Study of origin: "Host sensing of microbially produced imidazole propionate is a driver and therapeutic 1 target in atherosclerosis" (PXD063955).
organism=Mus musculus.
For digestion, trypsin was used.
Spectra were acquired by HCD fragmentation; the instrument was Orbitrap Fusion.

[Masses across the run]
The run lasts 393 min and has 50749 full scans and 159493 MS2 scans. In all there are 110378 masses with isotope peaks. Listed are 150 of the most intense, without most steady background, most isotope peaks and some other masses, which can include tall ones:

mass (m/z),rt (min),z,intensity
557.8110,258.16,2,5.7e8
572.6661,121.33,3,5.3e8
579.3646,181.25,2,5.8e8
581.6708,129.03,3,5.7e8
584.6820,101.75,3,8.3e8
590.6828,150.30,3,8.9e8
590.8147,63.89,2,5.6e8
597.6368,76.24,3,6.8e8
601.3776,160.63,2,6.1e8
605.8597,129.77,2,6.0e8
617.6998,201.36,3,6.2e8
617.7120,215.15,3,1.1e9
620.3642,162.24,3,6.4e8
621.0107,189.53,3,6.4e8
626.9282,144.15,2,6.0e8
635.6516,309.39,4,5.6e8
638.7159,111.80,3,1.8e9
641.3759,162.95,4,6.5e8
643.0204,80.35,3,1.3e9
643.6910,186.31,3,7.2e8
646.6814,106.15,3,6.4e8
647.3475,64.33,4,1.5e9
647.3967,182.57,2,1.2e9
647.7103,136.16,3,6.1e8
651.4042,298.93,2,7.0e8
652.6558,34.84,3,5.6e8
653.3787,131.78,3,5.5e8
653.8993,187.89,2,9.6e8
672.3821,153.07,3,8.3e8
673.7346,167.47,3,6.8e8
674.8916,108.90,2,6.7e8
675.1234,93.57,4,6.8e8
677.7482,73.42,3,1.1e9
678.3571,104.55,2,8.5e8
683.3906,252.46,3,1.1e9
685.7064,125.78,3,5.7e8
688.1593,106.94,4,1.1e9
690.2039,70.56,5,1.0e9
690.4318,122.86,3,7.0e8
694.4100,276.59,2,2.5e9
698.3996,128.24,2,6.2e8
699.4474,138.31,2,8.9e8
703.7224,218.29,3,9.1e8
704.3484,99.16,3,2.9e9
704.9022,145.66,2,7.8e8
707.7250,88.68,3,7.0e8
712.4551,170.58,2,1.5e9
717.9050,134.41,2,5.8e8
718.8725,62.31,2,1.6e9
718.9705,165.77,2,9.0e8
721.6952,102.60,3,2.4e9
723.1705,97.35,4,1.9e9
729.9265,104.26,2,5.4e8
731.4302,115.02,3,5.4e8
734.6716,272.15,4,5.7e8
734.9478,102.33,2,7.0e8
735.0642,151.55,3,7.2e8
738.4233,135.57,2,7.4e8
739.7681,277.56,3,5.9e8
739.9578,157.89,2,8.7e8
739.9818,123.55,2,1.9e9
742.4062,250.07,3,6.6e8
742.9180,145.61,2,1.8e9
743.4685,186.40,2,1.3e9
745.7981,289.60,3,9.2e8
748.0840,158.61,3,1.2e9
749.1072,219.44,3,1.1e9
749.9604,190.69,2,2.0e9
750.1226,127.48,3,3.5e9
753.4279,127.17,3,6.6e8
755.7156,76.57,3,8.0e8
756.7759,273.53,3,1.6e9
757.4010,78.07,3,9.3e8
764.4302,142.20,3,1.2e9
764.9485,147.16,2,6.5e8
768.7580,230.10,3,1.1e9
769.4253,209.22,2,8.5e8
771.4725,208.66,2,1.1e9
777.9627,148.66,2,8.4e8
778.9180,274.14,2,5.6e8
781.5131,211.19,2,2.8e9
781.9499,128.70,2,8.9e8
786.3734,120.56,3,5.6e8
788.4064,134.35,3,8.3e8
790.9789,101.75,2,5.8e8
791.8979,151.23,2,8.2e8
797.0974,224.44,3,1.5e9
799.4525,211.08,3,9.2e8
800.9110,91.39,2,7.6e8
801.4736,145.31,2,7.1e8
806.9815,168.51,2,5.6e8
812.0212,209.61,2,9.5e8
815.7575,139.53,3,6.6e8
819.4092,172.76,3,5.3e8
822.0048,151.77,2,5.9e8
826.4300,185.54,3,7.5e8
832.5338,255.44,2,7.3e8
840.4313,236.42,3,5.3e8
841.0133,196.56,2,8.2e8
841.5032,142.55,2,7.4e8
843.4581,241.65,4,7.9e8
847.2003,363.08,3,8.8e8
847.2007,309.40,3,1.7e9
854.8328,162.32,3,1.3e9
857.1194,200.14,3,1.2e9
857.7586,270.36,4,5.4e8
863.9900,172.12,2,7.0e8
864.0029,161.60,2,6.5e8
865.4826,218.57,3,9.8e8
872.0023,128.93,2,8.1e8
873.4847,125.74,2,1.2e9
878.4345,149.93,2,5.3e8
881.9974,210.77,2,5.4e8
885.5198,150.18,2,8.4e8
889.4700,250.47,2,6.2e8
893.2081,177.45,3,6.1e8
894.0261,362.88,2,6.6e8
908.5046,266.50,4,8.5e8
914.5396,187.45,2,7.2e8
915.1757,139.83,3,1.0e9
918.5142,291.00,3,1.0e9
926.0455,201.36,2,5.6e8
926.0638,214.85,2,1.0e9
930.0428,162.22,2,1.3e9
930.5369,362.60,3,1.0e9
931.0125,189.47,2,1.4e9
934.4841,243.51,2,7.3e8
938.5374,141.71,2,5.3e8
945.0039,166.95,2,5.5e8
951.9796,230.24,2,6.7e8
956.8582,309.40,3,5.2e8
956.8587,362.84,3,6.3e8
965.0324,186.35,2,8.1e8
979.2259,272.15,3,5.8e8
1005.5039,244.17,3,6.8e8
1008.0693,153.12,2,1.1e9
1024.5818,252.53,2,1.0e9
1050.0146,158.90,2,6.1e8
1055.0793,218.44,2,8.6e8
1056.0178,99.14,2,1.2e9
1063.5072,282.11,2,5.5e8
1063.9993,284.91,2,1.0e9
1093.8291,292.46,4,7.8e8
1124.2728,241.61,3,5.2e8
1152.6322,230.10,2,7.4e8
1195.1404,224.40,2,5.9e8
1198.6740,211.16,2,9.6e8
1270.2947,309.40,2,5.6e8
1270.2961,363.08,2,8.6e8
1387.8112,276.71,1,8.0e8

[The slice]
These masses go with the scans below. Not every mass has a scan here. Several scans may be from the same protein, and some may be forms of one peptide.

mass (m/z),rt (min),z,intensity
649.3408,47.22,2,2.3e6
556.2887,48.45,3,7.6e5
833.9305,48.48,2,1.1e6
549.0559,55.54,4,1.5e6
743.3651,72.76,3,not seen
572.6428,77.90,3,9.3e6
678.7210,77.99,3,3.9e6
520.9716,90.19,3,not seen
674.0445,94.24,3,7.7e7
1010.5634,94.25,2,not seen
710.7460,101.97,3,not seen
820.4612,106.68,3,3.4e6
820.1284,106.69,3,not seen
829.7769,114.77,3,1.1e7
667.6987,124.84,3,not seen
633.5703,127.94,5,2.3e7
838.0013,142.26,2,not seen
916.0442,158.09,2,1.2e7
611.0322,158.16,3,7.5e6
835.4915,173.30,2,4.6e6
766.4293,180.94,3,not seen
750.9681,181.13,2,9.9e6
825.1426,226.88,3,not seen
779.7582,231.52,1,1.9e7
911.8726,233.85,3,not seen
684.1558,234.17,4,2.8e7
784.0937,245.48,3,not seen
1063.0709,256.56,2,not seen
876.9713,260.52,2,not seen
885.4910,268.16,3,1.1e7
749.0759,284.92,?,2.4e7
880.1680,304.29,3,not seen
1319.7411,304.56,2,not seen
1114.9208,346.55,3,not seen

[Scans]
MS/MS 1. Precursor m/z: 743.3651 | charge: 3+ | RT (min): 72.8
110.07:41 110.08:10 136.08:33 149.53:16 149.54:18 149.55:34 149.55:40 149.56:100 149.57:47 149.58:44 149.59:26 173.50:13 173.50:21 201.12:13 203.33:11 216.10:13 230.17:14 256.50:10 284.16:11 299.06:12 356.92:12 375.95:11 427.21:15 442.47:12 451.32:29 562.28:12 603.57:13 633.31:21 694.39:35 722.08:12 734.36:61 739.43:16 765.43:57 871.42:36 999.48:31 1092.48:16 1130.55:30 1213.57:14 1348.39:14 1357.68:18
Marked peaks:
110.07	imm. H
136.08	imm. Y
427.21	y7-H2O^2+
562.28	y4
633.31	y5
694.39	b4
734.36	y6
765.43	b5
871.42	y7
999.48	y8
1130.55	b8
1213.57	y10
1357.68	b10
Possible peptides:
  [TMTpro]-FGGQAYSDVQHTAVQC[Carbamidomethyl]R (very high, 99%)
From: TM2 domain-containing protein 2 (Tm2d2, Q8R0I4)

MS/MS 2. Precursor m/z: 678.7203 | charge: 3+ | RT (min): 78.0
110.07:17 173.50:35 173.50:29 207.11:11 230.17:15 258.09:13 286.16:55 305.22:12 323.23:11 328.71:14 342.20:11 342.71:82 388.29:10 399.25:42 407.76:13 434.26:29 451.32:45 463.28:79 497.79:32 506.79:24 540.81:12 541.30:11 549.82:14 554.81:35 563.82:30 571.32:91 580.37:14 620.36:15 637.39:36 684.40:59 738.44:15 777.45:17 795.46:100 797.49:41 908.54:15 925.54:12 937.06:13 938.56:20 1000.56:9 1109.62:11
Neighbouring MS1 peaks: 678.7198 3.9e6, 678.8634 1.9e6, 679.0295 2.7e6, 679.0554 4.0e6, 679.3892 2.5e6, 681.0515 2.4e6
Marked peaks:
110.07	imm. H
286.16	b2^2+
305.22	cleaved tag
342.71	b3^2+
399.25	b4^2+
434.26	b1
451.32	y1
463.28	b5^2+
497.79	b6-H2O^2+
506.79	b6^2+
554.81	b7-H2O^2+
563.82	b7^2+
571.32	b2
580.37	y2
620.36	b8^2+
637.39	y3
684.40	b3
738.44	y4
777.45	y5-H2O
795.46	y5
797.49	b4
908.54	y6
925.54	b5
1109.62	y8
Possible peptides:
  [TMTpro]-EHLLQSNIGTGEK[TMTpro] (very high, 99%)
From: E3 ubiquitin-protein ligase BRE1A (Rnf20, Q5DTM8)

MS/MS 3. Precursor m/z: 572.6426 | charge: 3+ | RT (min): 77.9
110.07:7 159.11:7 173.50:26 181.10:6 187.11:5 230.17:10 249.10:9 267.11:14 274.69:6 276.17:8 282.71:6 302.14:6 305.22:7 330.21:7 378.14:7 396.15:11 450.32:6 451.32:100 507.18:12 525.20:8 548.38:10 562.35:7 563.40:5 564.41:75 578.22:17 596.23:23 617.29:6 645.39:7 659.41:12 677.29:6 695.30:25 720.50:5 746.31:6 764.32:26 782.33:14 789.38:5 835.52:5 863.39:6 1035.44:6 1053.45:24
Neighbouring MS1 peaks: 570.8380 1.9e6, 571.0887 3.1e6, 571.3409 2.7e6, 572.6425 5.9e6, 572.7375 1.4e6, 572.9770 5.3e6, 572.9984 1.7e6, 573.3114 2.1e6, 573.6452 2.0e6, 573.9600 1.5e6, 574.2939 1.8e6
Marked peaks:
110.07	imm. H
159.11	internal-VS-CO
187.11	internal-VS
249.10	b2-H2O
267.11	b2
282.71	y2^2+
302.14	internal-SVD
305.22	cleaved tag
378.14	b3-H2O
396.15	b3
451.32	y1
507.18	b4-H2O
525.20	b4
564.41	y2
578.22	b5-H2O
596.23	b5
677.29	b6-H2O
695.30	b6
720.50	y4
764.32	b7-H2O
782.33	b7
835.52	y5
863.39	b8-H2O
1035.44	b10-H2O
1053.45	b10
Possible peptides:
  EHEEAVSVDGVLK[TMTpro] (very high, 99%)
From: S-methyl-5'-thioadenosine phosphorylase (Mtap, Q9CQ65)

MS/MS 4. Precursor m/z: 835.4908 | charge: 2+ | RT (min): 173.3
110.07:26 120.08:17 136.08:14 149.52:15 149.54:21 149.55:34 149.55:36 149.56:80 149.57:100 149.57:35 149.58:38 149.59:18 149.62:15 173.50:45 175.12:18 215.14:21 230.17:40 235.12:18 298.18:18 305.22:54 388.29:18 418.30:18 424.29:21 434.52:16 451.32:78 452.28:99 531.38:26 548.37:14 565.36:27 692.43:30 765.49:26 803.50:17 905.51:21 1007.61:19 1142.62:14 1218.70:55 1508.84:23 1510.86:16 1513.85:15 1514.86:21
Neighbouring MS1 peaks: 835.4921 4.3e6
Marked peaks:
120.08	imm. F
305.22	cleaved tag
424.29	a1
451.32	y1
452.28	b1
565.36	y2
765.49	y4
905.51	b5
1007.61	y6
1218.70	y8
Possible peptides:
  [TMTpro]-FPNLESINK[TMTpro] (very high, 98%)
From: Erbin (Erbin, Q80TH2)

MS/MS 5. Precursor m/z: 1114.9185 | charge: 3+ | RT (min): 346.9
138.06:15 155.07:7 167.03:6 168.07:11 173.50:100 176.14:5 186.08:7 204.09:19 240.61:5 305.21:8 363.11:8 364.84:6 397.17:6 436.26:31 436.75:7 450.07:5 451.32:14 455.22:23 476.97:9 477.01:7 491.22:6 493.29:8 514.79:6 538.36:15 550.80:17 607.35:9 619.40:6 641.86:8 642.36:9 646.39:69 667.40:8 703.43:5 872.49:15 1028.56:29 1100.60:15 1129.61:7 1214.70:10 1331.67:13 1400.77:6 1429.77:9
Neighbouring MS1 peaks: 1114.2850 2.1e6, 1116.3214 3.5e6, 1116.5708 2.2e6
Marked peaks:
305.21	cleaved tag
436.26	b1
451.32	y1
455.22	internal-PELD
491.22	internal-PTYE
514.79	y6^2+
538.36	y2
646.39	b3
667.40	y3
872.49	b5
1028.56	y6
1100.60	b7
1129.61	y7
1331.67	y9
1429.77	b10
Possible peptides:
  [TMTpro]-MPIPELDLSELEGLGLSDTPTYESK[TMTpro] (high, 90%)
From: Protein AF1q (Mllt11, P97783)

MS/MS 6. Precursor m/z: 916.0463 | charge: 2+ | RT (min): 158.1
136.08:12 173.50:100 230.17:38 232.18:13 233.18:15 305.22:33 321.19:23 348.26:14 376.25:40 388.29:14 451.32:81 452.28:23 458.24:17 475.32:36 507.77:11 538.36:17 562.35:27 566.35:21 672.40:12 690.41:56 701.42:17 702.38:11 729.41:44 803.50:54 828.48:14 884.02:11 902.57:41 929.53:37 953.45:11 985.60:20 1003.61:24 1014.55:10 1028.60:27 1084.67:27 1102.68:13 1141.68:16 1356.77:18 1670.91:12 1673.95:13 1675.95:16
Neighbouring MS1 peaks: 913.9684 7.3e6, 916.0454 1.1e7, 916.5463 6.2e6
Marked peaks:
136.08	imm. Y
305.22	cleaved tag
348.26	a1
376.25	b1
451.32	y1
475.32	b2
562.35	b3
566.35	y2
672.40	b4-H2O
690.41	b4
729.41	y3
803.50	b5
828.48	y4
902.57	b6
929.53	y5
985.60	b7-H2O
1003.61	b7
1028.60	y6
1084.67	b8-H2O
1102.68	b8
1141.68	y7
1356.77	y9
Possible peptides:
  [TMTpro]-AVSQIVTVYDK[TMTpro] (very high, 99%)
From: E3 ubiquitin-protein ligase BRE1A (Rnf20, Q5DTM8)

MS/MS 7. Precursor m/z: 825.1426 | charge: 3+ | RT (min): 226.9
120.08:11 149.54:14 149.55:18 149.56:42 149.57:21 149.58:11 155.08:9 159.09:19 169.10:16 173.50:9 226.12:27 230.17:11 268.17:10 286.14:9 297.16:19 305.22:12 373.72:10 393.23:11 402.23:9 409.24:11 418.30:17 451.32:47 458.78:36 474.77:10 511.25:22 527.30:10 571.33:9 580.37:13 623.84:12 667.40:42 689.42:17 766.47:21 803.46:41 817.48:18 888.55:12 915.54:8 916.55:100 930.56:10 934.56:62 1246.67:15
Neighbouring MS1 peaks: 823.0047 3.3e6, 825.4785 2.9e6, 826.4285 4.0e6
Marked peaks:
226.12	internal-APG
305.22	cleaved tag
418.30	b1
451.32	y1
474.77	y6^2+
580.37	y2
623.84	y10^2+
667.40	y3
817.48	b5
930.56	b6
1246.67	y10
Possible peptides:
  [TMTpro]-LQAEALLLAPGSGPPSSEK[TMTpro] (high, 90%)
From: ATP-dependent DNA helicase DDX11 (Ddx11, Q6AXC6)

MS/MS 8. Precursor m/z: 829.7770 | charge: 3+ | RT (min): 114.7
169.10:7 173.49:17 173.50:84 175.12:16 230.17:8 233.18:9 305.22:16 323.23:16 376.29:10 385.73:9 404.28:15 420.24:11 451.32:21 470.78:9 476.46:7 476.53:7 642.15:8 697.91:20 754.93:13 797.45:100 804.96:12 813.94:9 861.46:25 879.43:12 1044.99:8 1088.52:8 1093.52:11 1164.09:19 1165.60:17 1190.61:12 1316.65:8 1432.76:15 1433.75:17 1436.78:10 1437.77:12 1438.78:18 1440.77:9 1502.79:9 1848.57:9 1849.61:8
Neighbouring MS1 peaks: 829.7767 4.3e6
Marked peaks:
175.12	y1
305.22	cleaved tag
420.24	b1
697.91	y9^2+
804.96	y11^2+
813.94	b9^2+
861.46	y7
879.43	b5
1093.52	b7
Possible peptides:
  [TMTpro]-DC[Carbamidomethyl]LADVDTK[TMTpro]PAYQNLR (high, 90%)
From: Biorientation of chromosomes in cell division protein 1-like 1 (Bod1l, E9Q6J5) (or a close relative)

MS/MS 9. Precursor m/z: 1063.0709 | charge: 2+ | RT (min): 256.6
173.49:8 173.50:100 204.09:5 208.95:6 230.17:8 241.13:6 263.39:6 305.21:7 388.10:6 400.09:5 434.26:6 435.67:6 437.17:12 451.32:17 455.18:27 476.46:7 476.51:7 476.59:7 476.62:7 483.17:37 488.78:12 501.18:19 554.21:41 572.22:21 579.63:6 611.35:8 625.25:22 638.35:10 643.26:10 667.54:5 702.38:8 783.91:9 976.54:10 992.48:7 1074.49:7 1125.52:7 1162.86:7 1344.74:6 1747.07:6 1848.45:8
Marked peaks: -
Possible peptides: no peptide assigned

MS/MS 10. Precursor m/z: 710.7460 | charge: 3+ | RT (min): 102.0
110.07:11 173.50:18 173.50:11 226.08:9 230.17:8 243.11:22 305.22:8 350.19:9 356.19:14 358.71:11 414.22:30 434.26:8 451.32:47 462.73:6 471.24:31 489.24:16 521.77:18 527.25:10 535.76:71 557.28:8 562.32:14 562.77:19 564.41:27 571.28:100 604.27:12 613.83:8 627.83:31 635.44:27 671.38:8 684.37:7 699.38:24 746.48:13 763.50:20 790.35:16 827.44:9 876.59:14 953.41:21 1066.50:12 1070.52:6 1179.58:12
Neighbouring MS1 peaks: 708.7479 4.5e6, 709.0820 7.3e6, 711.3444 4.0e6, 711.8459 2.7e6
Marked peaks:
110.07	imm. H
243.11	internal-QN
305.22	cleaved tag
350.19	b3^2+
414.22	b4^2+
434.26	b1
451.32	y1
462.73	b5-NH3^2+
471.24	b5^2+
527.25	b6-NH3^2+
535.76	b6^2+
562.32	b2
562.77	b7-NH3^2+
564.41	y2
571.28	b7^2+
627.83	b8^2+
635.44	y3
671.38	a3
684.37	b9^2+
699.38	b3
746.48	y4-NH3
763.50	y4
827.44	b4
876.59	y5
1070.52	b6
Possible peptides:
  [TMTpro]-EQHQNEALLQAIK[TMTpro] (very high, 99%)
From: Tetratricopeptide repeat protein 4 (Ttc4, Q8R3H9)

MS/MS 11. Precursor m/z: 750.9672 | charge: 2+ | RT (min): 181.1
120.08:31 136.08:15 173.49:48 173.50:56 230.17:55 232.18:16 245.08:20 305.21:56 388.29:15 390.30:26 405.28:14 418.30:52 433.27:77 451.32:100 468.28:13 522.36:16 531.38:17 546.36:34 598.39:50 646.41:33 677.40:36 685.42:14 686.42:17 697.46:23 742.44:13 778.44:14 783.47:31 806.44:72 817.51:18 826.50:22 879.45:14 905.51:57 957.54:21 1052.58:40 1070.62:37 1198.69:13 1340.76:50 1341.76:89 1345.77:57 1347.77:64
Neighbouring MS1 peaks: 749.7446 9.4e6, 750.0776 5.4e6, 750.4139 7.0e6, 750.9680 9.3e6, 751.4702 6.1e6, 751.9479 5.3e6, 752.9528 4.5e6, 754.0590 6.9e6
Marked peaks:
136.08	imm. Y
305.21	cleaved tag
390.30	a1
418.30	b1
451.32	y1
522.36	y2
531.38	b2
646.41	b3
685.42	y3
742.44	y4
Possible peptides:
  [TMTpro]-IIDLGYAK[TMTpro] (high, 90%)
From: Inhibitor of nuclear factor kappa-B kinase subunit beta (Ikbkb, O88351) (or a close relative)
Probable second peptide in the scan: [TMTpro]-QLMEVFK[TMTpro] [z=2] - b2 546.36, y2 598.39, b3 677.40, y3 697.46, b4 806.44, y4 826.50, b5 905.51, y5 957.54, b6 1052.58, y6 1070.62

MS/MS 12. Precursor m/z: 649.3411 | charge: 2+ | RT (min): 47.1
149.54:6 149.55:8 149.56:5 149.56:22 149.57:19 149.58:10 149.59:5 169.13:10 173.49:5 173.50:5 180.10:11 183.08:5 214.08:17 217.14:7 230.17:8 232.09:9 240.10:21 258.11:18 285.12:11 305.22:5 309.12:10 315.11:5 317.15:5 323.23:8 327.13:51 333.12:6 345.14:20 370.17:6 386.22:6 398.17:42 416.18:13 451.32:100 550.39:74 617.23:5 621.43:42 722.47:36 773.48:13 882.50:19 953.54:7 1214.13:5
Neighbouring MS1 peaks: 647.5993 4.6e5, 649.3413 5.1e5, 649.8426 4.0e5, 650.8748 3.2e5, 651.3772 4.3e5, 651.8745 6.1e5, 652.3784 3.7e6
Marked peaks:
183.08	b2-H2O
214.08	internal-SGS-H2O
232.09	internal-SGS
240.10	b3-H2O
258.11	b3
305.22	cleaved tag
315.11	internal-AC[Carbamidomethyl]T-H2O
317.15	a4
327.13	b4-H2O
333.12	internal-AC[Carbamidomethyl]T
345.14	b4
398.17	b5-H2O
416.18	b5
451.32	y1
550.39	y2
621.43	y3
722.47	y4
882.50	y5
953.54	y6
Possible peptides:
  [Acetyl]-ASGSAC[Carbamidomethyl]TAVK[TMTpro] (very high, 99%)
From: S-methyl-5'-thioadenosine phosphorylase (Mtap, Q9CQ65)

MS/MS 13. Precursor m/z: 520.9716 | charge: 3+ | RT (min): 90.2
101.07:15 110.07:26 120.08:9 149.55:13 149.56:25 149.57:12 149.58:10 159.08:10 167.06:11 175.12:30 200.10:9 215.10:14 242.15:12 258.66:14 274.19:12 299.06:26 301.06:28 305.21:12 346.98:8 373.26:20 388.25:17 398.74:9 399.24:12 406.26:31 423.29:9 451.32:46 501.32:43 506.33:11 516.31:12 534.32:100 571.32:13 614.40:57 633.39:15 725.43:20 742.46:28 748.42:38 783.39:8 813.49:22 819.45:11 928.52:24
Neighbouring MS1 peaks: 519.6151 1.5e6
Marked peaks:
101.07	imm. Q
175.12	y1
200.10	internal-AQ
215.10	internal-VD
242.15	internal-QL
274.19	y2
305.21	cleaved tag
373.26	y3
398.74	y7-NH3^2+
406.26	b1
501.32	y4
506.33	a2
516.31	b2-H2O
534.32	b2
614.40	y5
633.39	b3
725.43	y6-NH3
742.46	y6
748.42	b4
813.49	y7
819.45	b5
928.52	y8
Possible peptides:
  [TMTpro]-TQVDAQLQVVR (very high, 99%)
From: E3 ubiquitin-protein ligase BRE1A (Rnf20, Q5DTM8)

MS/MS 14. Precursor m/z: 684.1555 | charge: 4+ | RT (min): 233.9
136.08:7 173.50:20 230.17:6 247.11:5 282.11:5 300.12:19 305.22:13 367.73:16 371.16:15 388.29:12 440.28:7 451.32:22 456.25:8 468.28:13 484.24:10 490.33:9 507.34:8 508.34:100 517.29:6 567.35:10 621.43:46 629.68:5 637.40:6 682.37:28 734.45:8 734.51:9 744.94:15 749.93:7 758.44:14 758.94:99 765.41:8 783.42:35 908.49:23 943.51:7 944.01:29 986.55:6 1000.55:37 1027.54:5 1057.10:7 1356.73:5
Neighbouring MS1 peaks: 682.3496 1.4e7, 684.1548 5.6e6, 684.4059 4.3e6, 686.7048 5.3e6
Marked peaks:
136.08	imm. Y
282.11	internal-PSD-H2O
300.12	internal-PSD
305.22	cleaved tag
371.16	internal-PSDA
440.28	a1
451.32	y1
468.28	b1
484.24	internal-PSDAL
490.33	y2-H2O
508.34	y2
567.35	b2
621.43	y3
637.40	internal-FGK[TMTpro]
682.37	b3
734.45	internal-PFGK[TMTpro]
734.51	y4
749.93	b8-H2O^2+
758.94	b8^2+
765.41	b4-H2O
783.42	b4
908.49	b11^2+
944.01	b12^2+
1000.55	b13^2+
1027.54	b6
1057.10	b14^2+
Possible peptides:
  [TMTpro]-YVDTPFGK[TMTpro]PSDALILGK[TMTpro] (very high, 99%)
From: S-methyl-5'-thioadenosine phosphorylase (Mtap, Q9CQ65)

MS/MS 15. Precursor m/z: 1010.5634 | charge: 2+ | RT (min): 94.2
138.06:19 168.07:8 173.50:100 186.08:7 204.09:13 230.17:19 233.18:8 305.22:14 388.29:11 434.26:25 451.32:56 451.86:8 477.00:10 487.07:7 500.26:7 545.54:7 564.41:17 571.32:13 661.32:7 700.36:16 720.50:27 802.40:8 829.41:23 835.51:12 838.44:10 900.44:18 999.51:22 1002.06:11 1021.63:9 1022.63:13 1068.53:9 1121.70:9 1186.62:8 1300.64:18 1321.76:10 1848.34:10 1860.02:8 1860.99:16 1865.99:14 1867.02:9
Relative to scan 3, the neutral mass is about 304.21 Da heavier. Shared peaks include that scan's y1, y2 and y4. Moved by the same mass: that scan's b2 to 571.32, b3 to 700.36, b4 to 829.41, b5 to 900.44, b6 to 999.51.
Marked peaks:
305.22	cleaved tag
434.26	b1
451.32	y1
500.26	b6^2+
564.41	y2
571.32	b2
700.36	b3
720.50	y4
829.41	b4
900.44	b5
999.51	b6
1002.06	precursor-NH3^2+
1021.63	y7
1068.53	b7-H2O
1300.64	b9
Possible peptides:
  [TMTpro]-EHEEAVSVDGVLK[TMTpro] (very high, 99%)
From: S-methyl-5'-thioadenosine phosphorylase (Mtap, Q9CQ65)

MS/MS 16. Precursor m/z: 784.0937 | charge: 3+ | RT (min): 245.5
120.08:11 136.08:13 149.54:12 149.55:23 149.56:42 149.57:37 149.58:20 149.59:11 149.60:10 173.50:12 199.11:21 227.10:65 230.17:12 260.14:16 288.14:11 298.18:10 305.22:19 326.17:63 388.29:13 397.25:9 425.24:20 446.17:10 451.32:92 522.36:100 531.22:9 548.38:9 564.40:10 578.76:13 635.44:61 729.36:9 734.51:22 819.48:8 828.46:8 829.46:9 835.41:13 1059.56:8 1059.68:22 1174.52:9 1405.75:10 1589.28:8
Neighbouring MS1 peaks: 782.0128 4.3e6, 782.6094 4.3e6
Marked peaks:
260.14	a2
288.14	b2
298.18	internal-TVP
305.22	cleaved tag
326.17	internal-VPE
425.24	internal-VPEV
451.32	y1
522.36	y2
531.22	b5
635.44	y3
729.36	b7
734.51	y4
1059.68	y7
1174.52	b11-H2O
Possible peptides:
  TWGADVVNM[Oxidation]TTVPEVVLAK[TMTpro] (high, 90%)
From: S-methyl-5'-thioadenosine phosphorylase (Mtap, Q9CQ65)

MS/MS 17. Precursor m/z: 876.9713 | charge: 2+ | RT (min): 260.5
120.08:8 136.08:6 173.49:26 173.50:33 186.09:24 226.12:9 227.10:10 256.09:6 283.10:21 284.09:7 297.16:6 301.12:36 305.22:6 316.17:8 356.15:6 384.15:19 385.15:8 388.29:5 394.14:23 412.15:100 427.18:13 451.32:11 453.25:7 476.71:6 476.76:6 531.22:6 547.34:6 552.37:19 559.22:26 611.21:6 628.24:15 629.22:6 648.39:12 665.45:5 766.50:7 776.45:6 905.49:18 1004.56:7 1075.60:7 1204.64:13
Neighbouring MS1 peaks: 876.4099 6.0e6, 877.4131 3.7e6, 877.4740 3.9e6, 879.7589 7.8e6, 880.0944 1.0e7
Marked peaks:
305.22	cleaved tag
451.32	y1
552.37	y2
1075.60	y7
1204.64	y8
Possible peptides:
  [TMTpro]-EDEVHSAETK[TMTpro] (low, 45%)
From: PRAME like 62 (Prame62, B1AUV7), if the peptide is right

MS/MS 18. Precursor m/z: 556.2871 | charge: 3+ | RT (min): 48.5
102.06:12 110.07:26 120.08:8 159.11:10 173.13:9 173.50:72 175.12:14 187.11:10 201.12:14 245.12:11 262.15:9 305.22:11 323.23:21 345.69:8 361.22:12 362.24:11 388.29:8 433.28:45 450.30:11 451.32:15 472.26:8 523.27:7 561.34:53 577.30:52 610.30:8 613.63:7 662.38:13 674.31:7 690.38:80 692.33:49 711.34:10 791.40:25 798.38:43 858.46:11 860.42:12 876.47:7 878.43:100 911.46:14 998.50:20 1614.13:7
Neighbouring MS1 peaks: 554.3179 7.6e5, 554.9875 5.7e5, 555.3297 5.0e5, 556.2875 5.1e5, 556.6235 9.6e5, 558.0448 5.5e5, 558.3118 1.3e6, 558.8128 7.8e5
Marked peaks:
102.06	imm. E
159.11	internal-VS-CO
175.12	y1
187.11	internal-VS
245.12	y2-NH3
262.15	y2
305.22	cleaved tag
361.22	y3
362.24	b1
433.28	b2
472.26	y4-H2O
561.34	b3
577.30	y5
662.38	a4
674.31	y6-H2O
690.38	b4
692.33	y6
791.40	y7
858.46	b6-H2O
860.42	y8-H2O
878.43	y8
Possible peptides:
  [TMTpro]-GAQEVSVDSEVSR (high, 90%)
From: Biorientation of chromosomes in cell division protein 1-like 1 (Bod1l, E9Q6J5)

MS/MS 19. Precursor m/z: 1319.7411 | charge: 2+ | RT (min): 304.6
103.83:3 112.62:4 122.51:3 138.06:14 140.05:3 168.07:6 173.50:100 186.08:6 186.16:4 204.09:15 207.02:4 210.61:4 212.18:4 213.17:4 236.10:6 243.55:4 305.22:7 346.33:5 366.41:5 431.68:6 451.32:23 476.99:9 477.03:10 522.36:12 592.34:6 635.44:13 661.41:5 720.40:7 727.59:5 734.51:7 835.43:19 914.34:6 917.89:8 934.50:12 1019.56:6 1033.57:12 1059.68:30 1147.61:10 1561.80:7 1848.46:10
Compared with scan 16, this peptide measures about 288.21 Da heavier. Shared peaks include that scan's y1, y2, y3, y4 and y7.
Marked peaks:
305.22	cleaved tag
451.32	y1
522.36	y2
592.34	b2
635.44	y3
720.40	b4
734.51	y4
835.43	b5
934.50	b6
1033.57	b7
1059.68	y7
1147.61	b8
1561.80	b12-H2O
Possible peptides:
  [TMTpro]-TWGADVVNMTTVPEVVLAK[TMTpro] (very high, 99%)
From: S-methyl-5'-thioadenosine phosphorylase (Mtap, Q9CQ65)

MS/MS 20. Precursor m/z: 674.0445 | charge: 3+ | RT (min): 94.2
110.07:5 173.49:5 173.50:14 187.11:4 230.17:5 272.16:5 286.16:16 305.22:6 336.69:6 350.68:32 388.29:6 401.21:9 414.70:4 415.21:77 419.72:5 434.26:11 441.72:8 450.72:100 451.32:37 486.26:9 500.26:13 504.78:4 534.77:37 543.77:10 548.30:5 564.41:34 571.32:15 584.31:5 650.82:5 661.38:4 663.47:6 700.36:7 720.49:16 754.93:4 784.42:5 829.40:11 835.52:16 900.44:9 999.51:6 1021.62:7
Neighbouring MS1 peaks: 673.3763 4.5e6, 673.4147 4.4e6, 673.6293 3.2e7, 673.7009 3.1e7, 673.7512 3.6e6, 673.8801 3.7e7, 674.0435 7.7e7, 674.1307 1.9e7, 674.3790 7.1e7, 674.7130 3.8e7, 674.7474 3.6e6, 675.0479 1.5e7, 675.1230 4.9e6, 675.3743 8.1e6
The same neutral mass as scan 15, in a different charge state and at about the same time. Recurring here: that scan's b4, b5, b6, b6^2+, y1, y2, y4 and y7.
Marked peaks:
110.07	imm. H
187.11	internal-VS
286.16	b2^2+
305.22	cleaved tag
350.68	b3^2+
415.21	b4^2+
434.26	b1
441.72	b5-H2O^2+
450.72	b5^2+
451.32	y1
500.26	b6^2+
534.77	b7-H2O^2+
543.77	b7^2+
564.41	y2
571.32	b2
584.31	b8-H2O^2+
650.82	b9^2+
663.47	y3
700.36	b3
720.49	y4
829.40	b4
835.52	y5
900.44	b5
999.51	b6
1021.62	y7
Possible peptides:
  [TMTpro]-EHEEAVSVDGVLK[TMTpro] (very high, 99%)
From: S-methyl-5'-thioadenosine phosphorylase (Mtap, Q9CQ65)

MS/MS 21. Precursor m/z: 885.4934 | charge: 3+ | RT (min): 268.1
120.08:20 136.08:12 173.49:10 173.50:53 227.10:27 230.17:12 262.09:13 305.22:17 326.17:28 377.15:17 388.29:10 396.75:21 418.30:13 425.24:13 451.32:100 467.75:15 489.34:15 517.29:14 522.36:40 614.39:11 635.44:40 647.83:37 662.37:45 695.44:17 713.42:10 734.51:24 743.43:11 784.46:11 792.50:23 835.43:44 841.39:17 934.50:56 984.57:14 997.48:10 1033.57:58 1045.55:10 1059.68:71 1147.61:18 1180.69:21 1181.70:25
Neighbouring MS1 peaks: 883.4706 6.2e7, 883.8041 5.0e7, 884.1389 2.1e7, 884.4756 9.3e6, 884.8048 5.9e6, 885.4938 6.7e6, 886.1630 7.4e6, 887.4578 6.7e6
Compared with scan 16, the neutral mass is about 304.20 Da heavier. The peaks in common include that scan's y1, y2, y3, y4 and y7. Moved by the same mass: that scan's b5 to 835.43, b7 to 1033.57.
Marked peaks:
227.10	internal-PE
262.09	internal-NM[Oxidation]
305.22	cleaved tag
326.17	internal-VPE
425.24	internal-VPEV
451.32	y1
522.36	y2
635.44	y3
734.51	y4
835.43	b5
934.50	b6
1033.57	b7
1059.68	y7
1147.61	b8
Possible peptides:
  [TMTpro]-TWGADVVNM[Oxidation]TTVPEVVLAK[TMTpro] (very high, 99%)
From: S-methyl-5'-thioadenosine phosphorylase (Mtap, Q9CQ65)

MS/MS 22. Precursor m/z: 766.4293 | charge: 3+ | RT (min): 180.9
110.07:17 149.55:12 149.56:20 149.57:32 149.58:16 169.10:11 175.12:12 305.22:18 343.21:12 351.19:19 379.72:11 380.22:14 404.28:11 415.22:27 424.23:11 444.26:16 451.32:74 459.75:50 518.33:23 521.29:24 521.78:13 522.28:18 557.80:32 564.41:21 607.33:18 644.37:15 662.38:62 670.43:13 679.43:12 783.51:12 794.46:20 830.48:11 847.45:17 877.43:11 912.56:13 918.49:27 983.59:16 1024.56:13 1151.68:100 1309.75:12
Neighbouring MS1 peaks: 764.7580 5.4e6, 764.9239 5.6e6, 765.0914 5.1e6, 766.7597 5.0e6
Marked peaks:
175.12	y1
305.22	cleaved tag
343.21	y3
444.26	y4
518.33	b3
644.37	b5-H2O
662.38	b5
670.43	y6
783.51	y7
830.48	b7
912.56	y8
983.59	y9
1151.68	y11
1309.75	y13
Possible peptides:
  [TMTpro]-AAASGPASASAPAAEILLTPAR (very high, 99%)
From: Integral membrane protein 2C (Itm2c, Q91VK4)

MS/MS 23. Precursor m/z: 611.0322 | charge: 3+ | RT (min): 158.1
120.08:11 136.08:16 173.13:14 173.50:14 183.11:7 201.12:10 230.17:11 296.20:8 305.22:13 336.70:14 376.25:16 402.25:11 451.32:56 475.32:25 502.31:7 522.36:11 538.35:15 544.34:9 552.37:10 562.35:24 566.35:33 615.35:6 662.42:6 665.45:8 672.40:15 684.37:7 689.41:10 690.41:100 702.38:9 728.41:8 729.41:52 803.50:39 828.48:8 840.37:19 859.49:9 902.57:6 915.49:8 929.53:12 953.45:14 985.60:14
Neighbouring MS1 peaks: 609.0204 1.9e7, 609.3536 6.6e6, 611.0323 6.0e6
Same neutral mass as scan 6, at another charge and at about the same time. Recurring here: that scan's b4, b5, b6, y1, y2, y3, y4 and y5.
Marked peaks:
136.08	imm. Y
173.13	internal-VT-CO
183.11	internal-VT-H2O
201.12	internal-VT
305.22	cleaved tag
376.25	b1
451.32	y1
475.32	b2
544.34	b3-H2O
562.35	b3
566.35	y2
662.42	a4
672.40	b4-H2O
690.41	b4
729.41	y3
803.50	b5
828.48	y4
902.57	b6
929.53	y5
985.60	b7-H2O
Possible peptides:
  [TMTpro]-AVSQIVTVYDK[TMTpro] (very high, 99%)
From: E3 ubiquitin-protein ligase BRE1A (Rnf20, Q5DTM8)

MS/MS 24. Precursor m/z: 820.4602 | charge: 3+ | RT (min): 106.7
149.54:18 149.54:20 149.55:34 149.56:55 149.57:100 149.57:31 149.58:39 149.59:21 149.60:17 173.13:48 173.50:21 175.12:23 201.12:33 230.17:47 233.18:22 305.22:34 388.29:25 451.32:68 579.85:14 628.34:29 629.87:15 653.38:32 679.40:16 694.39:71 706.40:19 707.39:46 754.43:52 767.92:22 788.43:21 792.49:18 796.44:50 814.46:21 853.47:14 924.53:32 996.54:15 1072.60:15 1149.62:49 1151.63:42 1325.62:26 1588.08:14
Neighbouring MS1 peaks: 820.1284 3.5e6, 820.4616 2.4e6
Marked peaks:
305.22	cleaved tag
451.32	y1
629.87	b5^2+
653.38	y3
694.39	b6^2+
754.43	y4
767.92	b7^2+
796.44	b8^2+
814.46	precursor-NH3^3+
924.53	y6
Possible peptides:
  [TMTpro]-YK[TMTpro]EQTEFGITSDK[TMTpro] via the M+1 peak (very high, 99%)
From: Inhibitor of nuclear factor kappa-B kinase subunit beta (Ikbkb, O88351)

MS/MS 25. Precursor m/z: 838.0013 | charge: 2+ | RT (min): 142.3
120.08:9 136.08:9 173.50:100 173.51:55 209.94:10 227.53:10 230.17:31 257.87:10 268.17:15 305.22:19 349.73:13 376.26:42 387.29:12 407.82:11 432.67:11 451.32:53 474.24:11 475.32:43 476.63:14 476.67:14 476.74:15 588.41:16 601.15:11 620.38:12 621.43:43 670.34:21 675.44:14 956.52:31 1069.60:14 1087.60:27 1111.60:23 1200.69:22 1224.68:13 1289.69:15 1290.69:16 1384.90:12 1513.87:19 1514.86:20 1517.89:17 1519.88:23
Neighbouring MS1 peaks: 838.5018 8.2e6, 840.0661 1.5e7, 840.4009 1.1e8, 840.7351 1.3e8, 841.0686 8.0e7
Marked peaks:
136.08	imm. Y
305.22	cleaved tag
376.26	b1
451.32	y1
475.32	b2
588.41	b3
621.43	y3
675.44	b4
1069.60	y7-H2O
1087.60	y7
1111.60	b8
1200.69	y8
1224.68	b9
Possible peptides:
  [TMTpro]-AVLSYSEGLK[TMTpro] (very high, 99%)
From: Tetratricopeptide repeat protein 4 (Ttc4, Q8R3H9)

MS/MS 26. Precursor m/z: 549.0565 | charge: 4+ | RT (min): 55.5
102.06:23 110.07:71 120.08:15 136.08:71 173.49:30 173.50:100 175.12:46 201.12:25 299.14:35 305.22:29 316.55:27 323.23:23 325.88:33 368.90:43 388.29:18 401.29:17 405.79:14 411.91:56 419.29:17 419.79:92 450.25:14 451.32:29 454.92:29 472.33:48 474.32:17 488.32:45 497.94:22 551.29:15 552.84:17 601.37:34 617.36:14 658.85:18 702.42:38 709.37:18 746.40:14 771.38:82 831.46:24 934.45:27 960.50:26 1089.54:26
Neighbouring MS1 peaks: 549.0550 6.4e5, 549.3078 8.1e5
Marked peaks:
102.06	imm. E
110.07	imm. H
175.12	y1
305.22	cleaved tag
325.88	b3^3+
368.90	b4^3+
401.29	y3
411.91	b5^3+
419.79	b2^2+
454.92	b6^3+
472.33	y4
488.32	b3^2+
497.94	b7^3+
552.84	b4^2+
601.37	y5
617.36	b5^2+
702.42	y6
746.40	b7^2+
831.46	y7
960.50	y8
1089.54	y9
Possible peptides:
  [TMTpro]-TK[TMTpro]HEEEETEALLR (very high, 99%)
From: ATP-dependent DNA helicase DDX11 (Ddx11, Q6AXC6)

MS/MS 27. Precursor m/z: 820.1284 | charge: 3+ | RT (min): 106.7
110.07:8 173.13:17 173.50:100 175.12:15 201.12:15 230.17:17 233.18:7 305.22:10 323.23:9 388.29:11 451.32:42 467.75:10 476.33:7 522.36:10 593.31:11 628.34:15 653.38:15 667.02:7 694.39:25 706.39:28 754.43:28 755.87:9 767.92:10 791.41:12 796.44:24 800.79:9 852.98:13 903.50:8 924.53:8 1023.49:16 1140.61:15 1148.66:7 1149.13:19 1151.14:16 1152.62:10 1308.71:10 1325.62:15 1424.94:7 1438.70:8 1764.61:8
Marked peaks:
305.22	cleaved tag
451.32	y1
653.38	y3
694.39	b6^2+
754.43	y4
767.92	b7^2+
796.44	b8^2+
852.98	b9^2+
903.50	b10^2+
924.53	y6
Possible peptides:
  [TMTpro]-YK[TMTpro]EQTEFGITSDK[TMTpro] (very high, 99%)
From: Inhibitor of nuclear factor kappa-B kinase subunit beta (Ikbkb, O88351)

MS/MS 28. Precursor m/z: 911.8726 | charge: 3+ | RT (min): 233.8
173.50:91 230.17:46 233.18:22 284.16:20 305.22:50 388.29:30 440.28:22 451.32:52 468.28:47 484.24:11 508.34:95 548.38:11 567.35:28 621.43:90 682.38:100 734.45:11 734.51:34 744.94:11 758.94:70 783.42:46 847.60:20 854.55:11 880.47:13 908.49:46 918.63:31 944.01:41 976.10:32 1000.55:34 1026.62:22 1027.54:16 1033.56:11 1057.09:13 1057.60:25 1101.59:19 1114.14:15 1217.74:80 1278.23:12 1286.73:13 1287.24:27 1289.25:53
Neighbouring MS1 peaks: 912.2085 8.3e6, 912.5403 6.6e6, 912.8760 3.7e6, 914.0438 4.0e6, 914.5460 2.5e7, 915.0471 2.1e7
Same neutral mass as scan 14, in a different charge state and at about the same time. The peaks in common include that scan's b11^2+, b12^2+, b13^2+, b14^2+, y1, y2, y3 and y4.
Marked peaks:
305.22	cleaved tag
440.28	a1
451.32	y1
468.28	b1
484.24	internal-PSDAL
508.34	y2
567.35	b2
621.43	y3
682.38	b3
734.45	internal-PFGK[TMTpro]
734.51	y4
758.94	b8^2+
783.42	b4
847.60	y5
880.47	b5
908.49	b11^2+
918.63	y6
944.01	b12^2+
976.10	y13^2+
1000.55	b13^2+
1026.62	y14^2+
1027.54	b6
1057.09	b14^2+
1057.60	b14^2+ M+1
1217.74	y9
Possible peptides:
  [TMTpro]-YVDTPFGK[TMTpro]PSDALILGK[TMTpro] (very high, 99%)
From: S-methyl-5'-thioadenosine phosphorylase (Mtap, Q9CQ65)

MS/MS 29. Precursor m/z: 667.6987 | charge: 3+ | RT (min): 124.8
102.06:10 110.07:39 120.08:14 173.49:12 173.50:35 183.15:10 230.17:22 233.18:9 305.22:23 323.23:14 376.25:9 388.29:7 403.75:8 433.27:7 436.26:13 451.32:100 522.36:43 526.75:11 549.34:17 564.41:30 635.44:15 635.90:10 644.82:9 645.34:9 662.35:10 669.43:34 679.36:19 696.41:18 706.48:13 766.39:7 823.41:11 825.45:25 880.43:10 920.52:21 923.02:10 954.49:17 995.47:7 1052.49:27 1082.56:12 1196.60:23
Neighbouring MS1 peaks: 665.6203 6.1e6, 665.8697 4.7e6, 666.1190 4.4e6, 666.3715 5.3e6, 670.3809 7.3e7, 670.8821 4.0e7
Marked peaks:
102.06	imm. E
305.22	cleaved tag
376.25	b1
451.32	y1
564.41	y2
635.44	y3
679.36	b4
706.48	y4
766.39	b5
823.41	b6
880.43	b7
995.47	b8
1052.49	b9
Possible peptides:
  [TMTpro]-ATSDSGGDGLEAALK[TMTpro] via the M+1 peak (very high, 99%)
From: Biorientation of chromosomes in cell division protein 1-like 1 (Bod1l, E9Q6J5)

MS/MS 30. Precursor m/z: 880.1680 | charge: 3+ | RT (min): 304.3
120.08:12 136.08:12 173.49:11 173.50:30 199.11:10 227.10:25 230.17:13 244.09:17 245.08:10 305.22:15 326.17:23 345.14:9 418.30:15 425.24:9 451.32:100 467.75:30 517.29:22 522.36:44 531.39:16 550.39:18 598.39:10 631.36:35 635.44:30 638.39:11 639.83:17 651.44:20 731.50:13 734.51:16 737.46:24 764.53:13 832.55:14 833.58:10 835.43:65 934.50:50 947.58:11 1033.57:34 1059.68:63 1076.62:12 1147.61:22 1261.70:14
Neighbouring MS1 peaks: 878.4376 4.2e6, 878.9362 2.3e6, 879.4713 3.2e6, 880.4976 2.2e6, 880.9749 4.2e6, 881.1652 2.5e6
The same neutral mass as scan 19, in a different charge state and at about the same time. The peaks in common include that scan's b6, b7, b8, y1, y2, y3, y4 and y7.
Marked peaks:
199.11	internal-PE-CO
227.10	internal-PE
244.09	internal-GAD
305.22	cleaved tag
326.17	internal-VPE
425.24	internal-VPEV
451.32	y1
522.36	y2
631.36	b3-H2O
635.44	y3
734.51	y4
833.58	y5
835.43	b5
934.50	b6
1033.57	b7
1059.68	y7
1147.61	b8
Possible peptides:
  [TMTpro]-TWGADVVNMTTVPEVVLAK[TMTpro] (very high, 99%)
From: S-methyl-5'-thioadenosine phosphorylase (Mtap, Q9CQ65)

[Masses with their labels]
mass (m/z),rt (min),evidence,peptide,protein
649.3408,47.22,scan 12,[Acetyl]-ASGSAC[Carbamidomethyl]TAVK[TMTpro],Mtap
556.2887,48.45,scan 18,[TMTpro]-GAQEVSVDSEVSR,Bod1l
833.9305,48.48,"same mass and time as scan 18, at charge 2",[TMTpro]-GAQEVSVDSEVSR,Bod1l
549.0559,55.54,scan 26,[TMTpro]-TK[TMTpro]HEEEETEALLR,Ddx11
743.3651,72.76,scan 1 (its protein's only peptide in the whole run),[TMTpro]-FGGQAYSDVQHTAVQC[Carbamidomethyl]R,Tm2d2 (rests on one peptide)
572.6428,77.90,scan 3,EHEEAVSVDGVLK[TMTpro],Mtap
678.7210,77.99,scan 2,[TMTpro]-EHLLQSNIGTGEK[TMTpro],Rnf20
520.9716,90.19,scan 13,[TMTpro]-TQVDAQLQVVR,Rnf20
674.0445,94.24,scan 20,[TMTpro]-EHEEAVSVDGVLK[TMTpro],Mtap
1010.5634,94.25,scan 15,[TMTpro]-EHEEAVSVDGVLK[TMTpro],Mtap
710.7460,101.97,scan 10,[TMTpro]-EQHQNEALLQAIK[TMTpro],Ttc4
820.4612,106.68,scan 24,[TMTpro]-YK[TMTpro]EQTEFGITSDK[TMTpro] via the M+1 peak,Ikbkb
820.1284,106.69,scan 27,[TMTpro]-YK[TMTpro]EQTEFGITSDK[TMTpro],Ikbkb
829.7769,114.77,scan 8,[TMTpro]-DC[Carbamidomethyl]LADVDTK[TMTpro]PAYQNLR,Bod1l (or a close relative)
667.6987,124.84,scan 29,[TMTpro]-ATSDSGGDGLEAALK[TMTpro] via the M+1 peak,Bod1l
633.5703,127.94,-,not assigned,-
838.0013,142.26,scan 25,[TMTpro]-AVLSYSEGLK[TMTpro],Ttc4
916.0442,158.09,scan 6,[TMTpro]-AVSQIVTVYDK[TMTpro],Rnf20
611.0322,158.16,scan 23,[TMTpro]-AVSQIVTVYDK[TMTpro],Rnf20
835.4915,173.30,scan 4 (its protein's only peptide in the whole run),[TMTpro]-FPNLESINK[TMTpro],Erbin (rests on one peptide)
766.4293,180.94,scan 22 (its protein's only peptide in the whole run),[TMTpro]-AAASGPASASAPAAEILLTPAR,Itm2c (rests on one peptide)
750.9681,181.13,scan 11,[TMTpro]-IIDLGYAK[TMTpro],Ikbkb (or a close relative)
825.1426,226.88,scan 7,[TMTpro]-LQAEALLLAPGSGPPSSEK[TMTpro],Ddx11
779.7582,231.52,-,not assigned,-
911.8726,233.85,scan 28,[TMTpro]-YVDTPFGK[TMTpro]PSDALILGK[TMTpro],Mtap
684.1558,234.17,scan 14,[TMTpro]-YVDTPFGK[TMTpro]PSDALILGK[TMTpro],Mtap
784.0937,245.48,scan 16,TWGADVVNM[Oxidation]TTVPEVVLAK[TMTpro],Mtap
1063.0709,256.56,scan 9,not assigned,-
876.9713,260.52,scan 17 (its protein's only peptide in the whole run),[TMTpro]-EDEVHSAETK[TMTpro] (only a guess),"Prame62, if the peptide is right (rests on one peptide)"
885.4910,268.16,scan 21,[TMTpro]-TWGADVVNM[Oxidation]TTVPEVVLAK[TMTpro],Mtap
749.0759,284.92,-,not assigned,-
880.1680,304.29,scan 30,[TMTpro]-TWGADVVNMTTVPEVVLAK[TMTpro],Mtap
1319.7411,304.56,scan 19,[TMTpro]-TWGADVVNMTTVPEVVLAK[TMTpro],Mtap
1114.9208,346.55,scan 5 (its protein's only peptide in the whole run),[TMTpro]-MPIPELDLSELEGLGLSDTPTYESK[TMTpro],Mllt11 (rests on one peptide)

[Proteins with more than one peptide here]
- Scans 2, 6, 13 and 23: 3 peptides of E3 ubiquitin-protein ligase BRE1A (Rnf20, Q5DTM8). These scans cover residues 184-194, 791-801 and 807-819 of its 973 residues.
- Scans 3, 12, 14, 15, 16, 19, 20, 21, 28 and 30: 4 peptides of S-methyl-5'-thioadenosine phosphorylase (Mtap, Q9CQ65). These scans cover residues 2-11, 33-49, 188-206 and 226-238 of its 283 residues.
- Scans 7 and 26: 2 peptides of ATP-dependent DNA helicase DDX11 (Ddx11, Q6AXC6). These scans cover residues 70-88 and 159-171 of its 906 residues.
- Scans 8, 18 and 29: 3 peptides of Biorientation of chromosomes in cell division protein 1-like 1 (Bod1l, E9Q6J5). These scans cover residues 71-86, 260-274 and 1222-1234 of its 3032 residues. 1 of the peptides could also come from a close relative.
- Scans 10 and 25: 2 peptides of Tetratricopeptide repeat protein 4 (Ttc4, Q8R3H9). These scans cover residues 98-107 and 215-227 of its 386 residues.
- Scans 11, 24 and 27: 2 peptides of Inhibitor of nuclear factor kappa-B kinase subunit beta (Ikbkb, O88351). These scans cover residues 164-171 and 497-509 of its 757 residues. 1 of the peptides could also come from a close relative.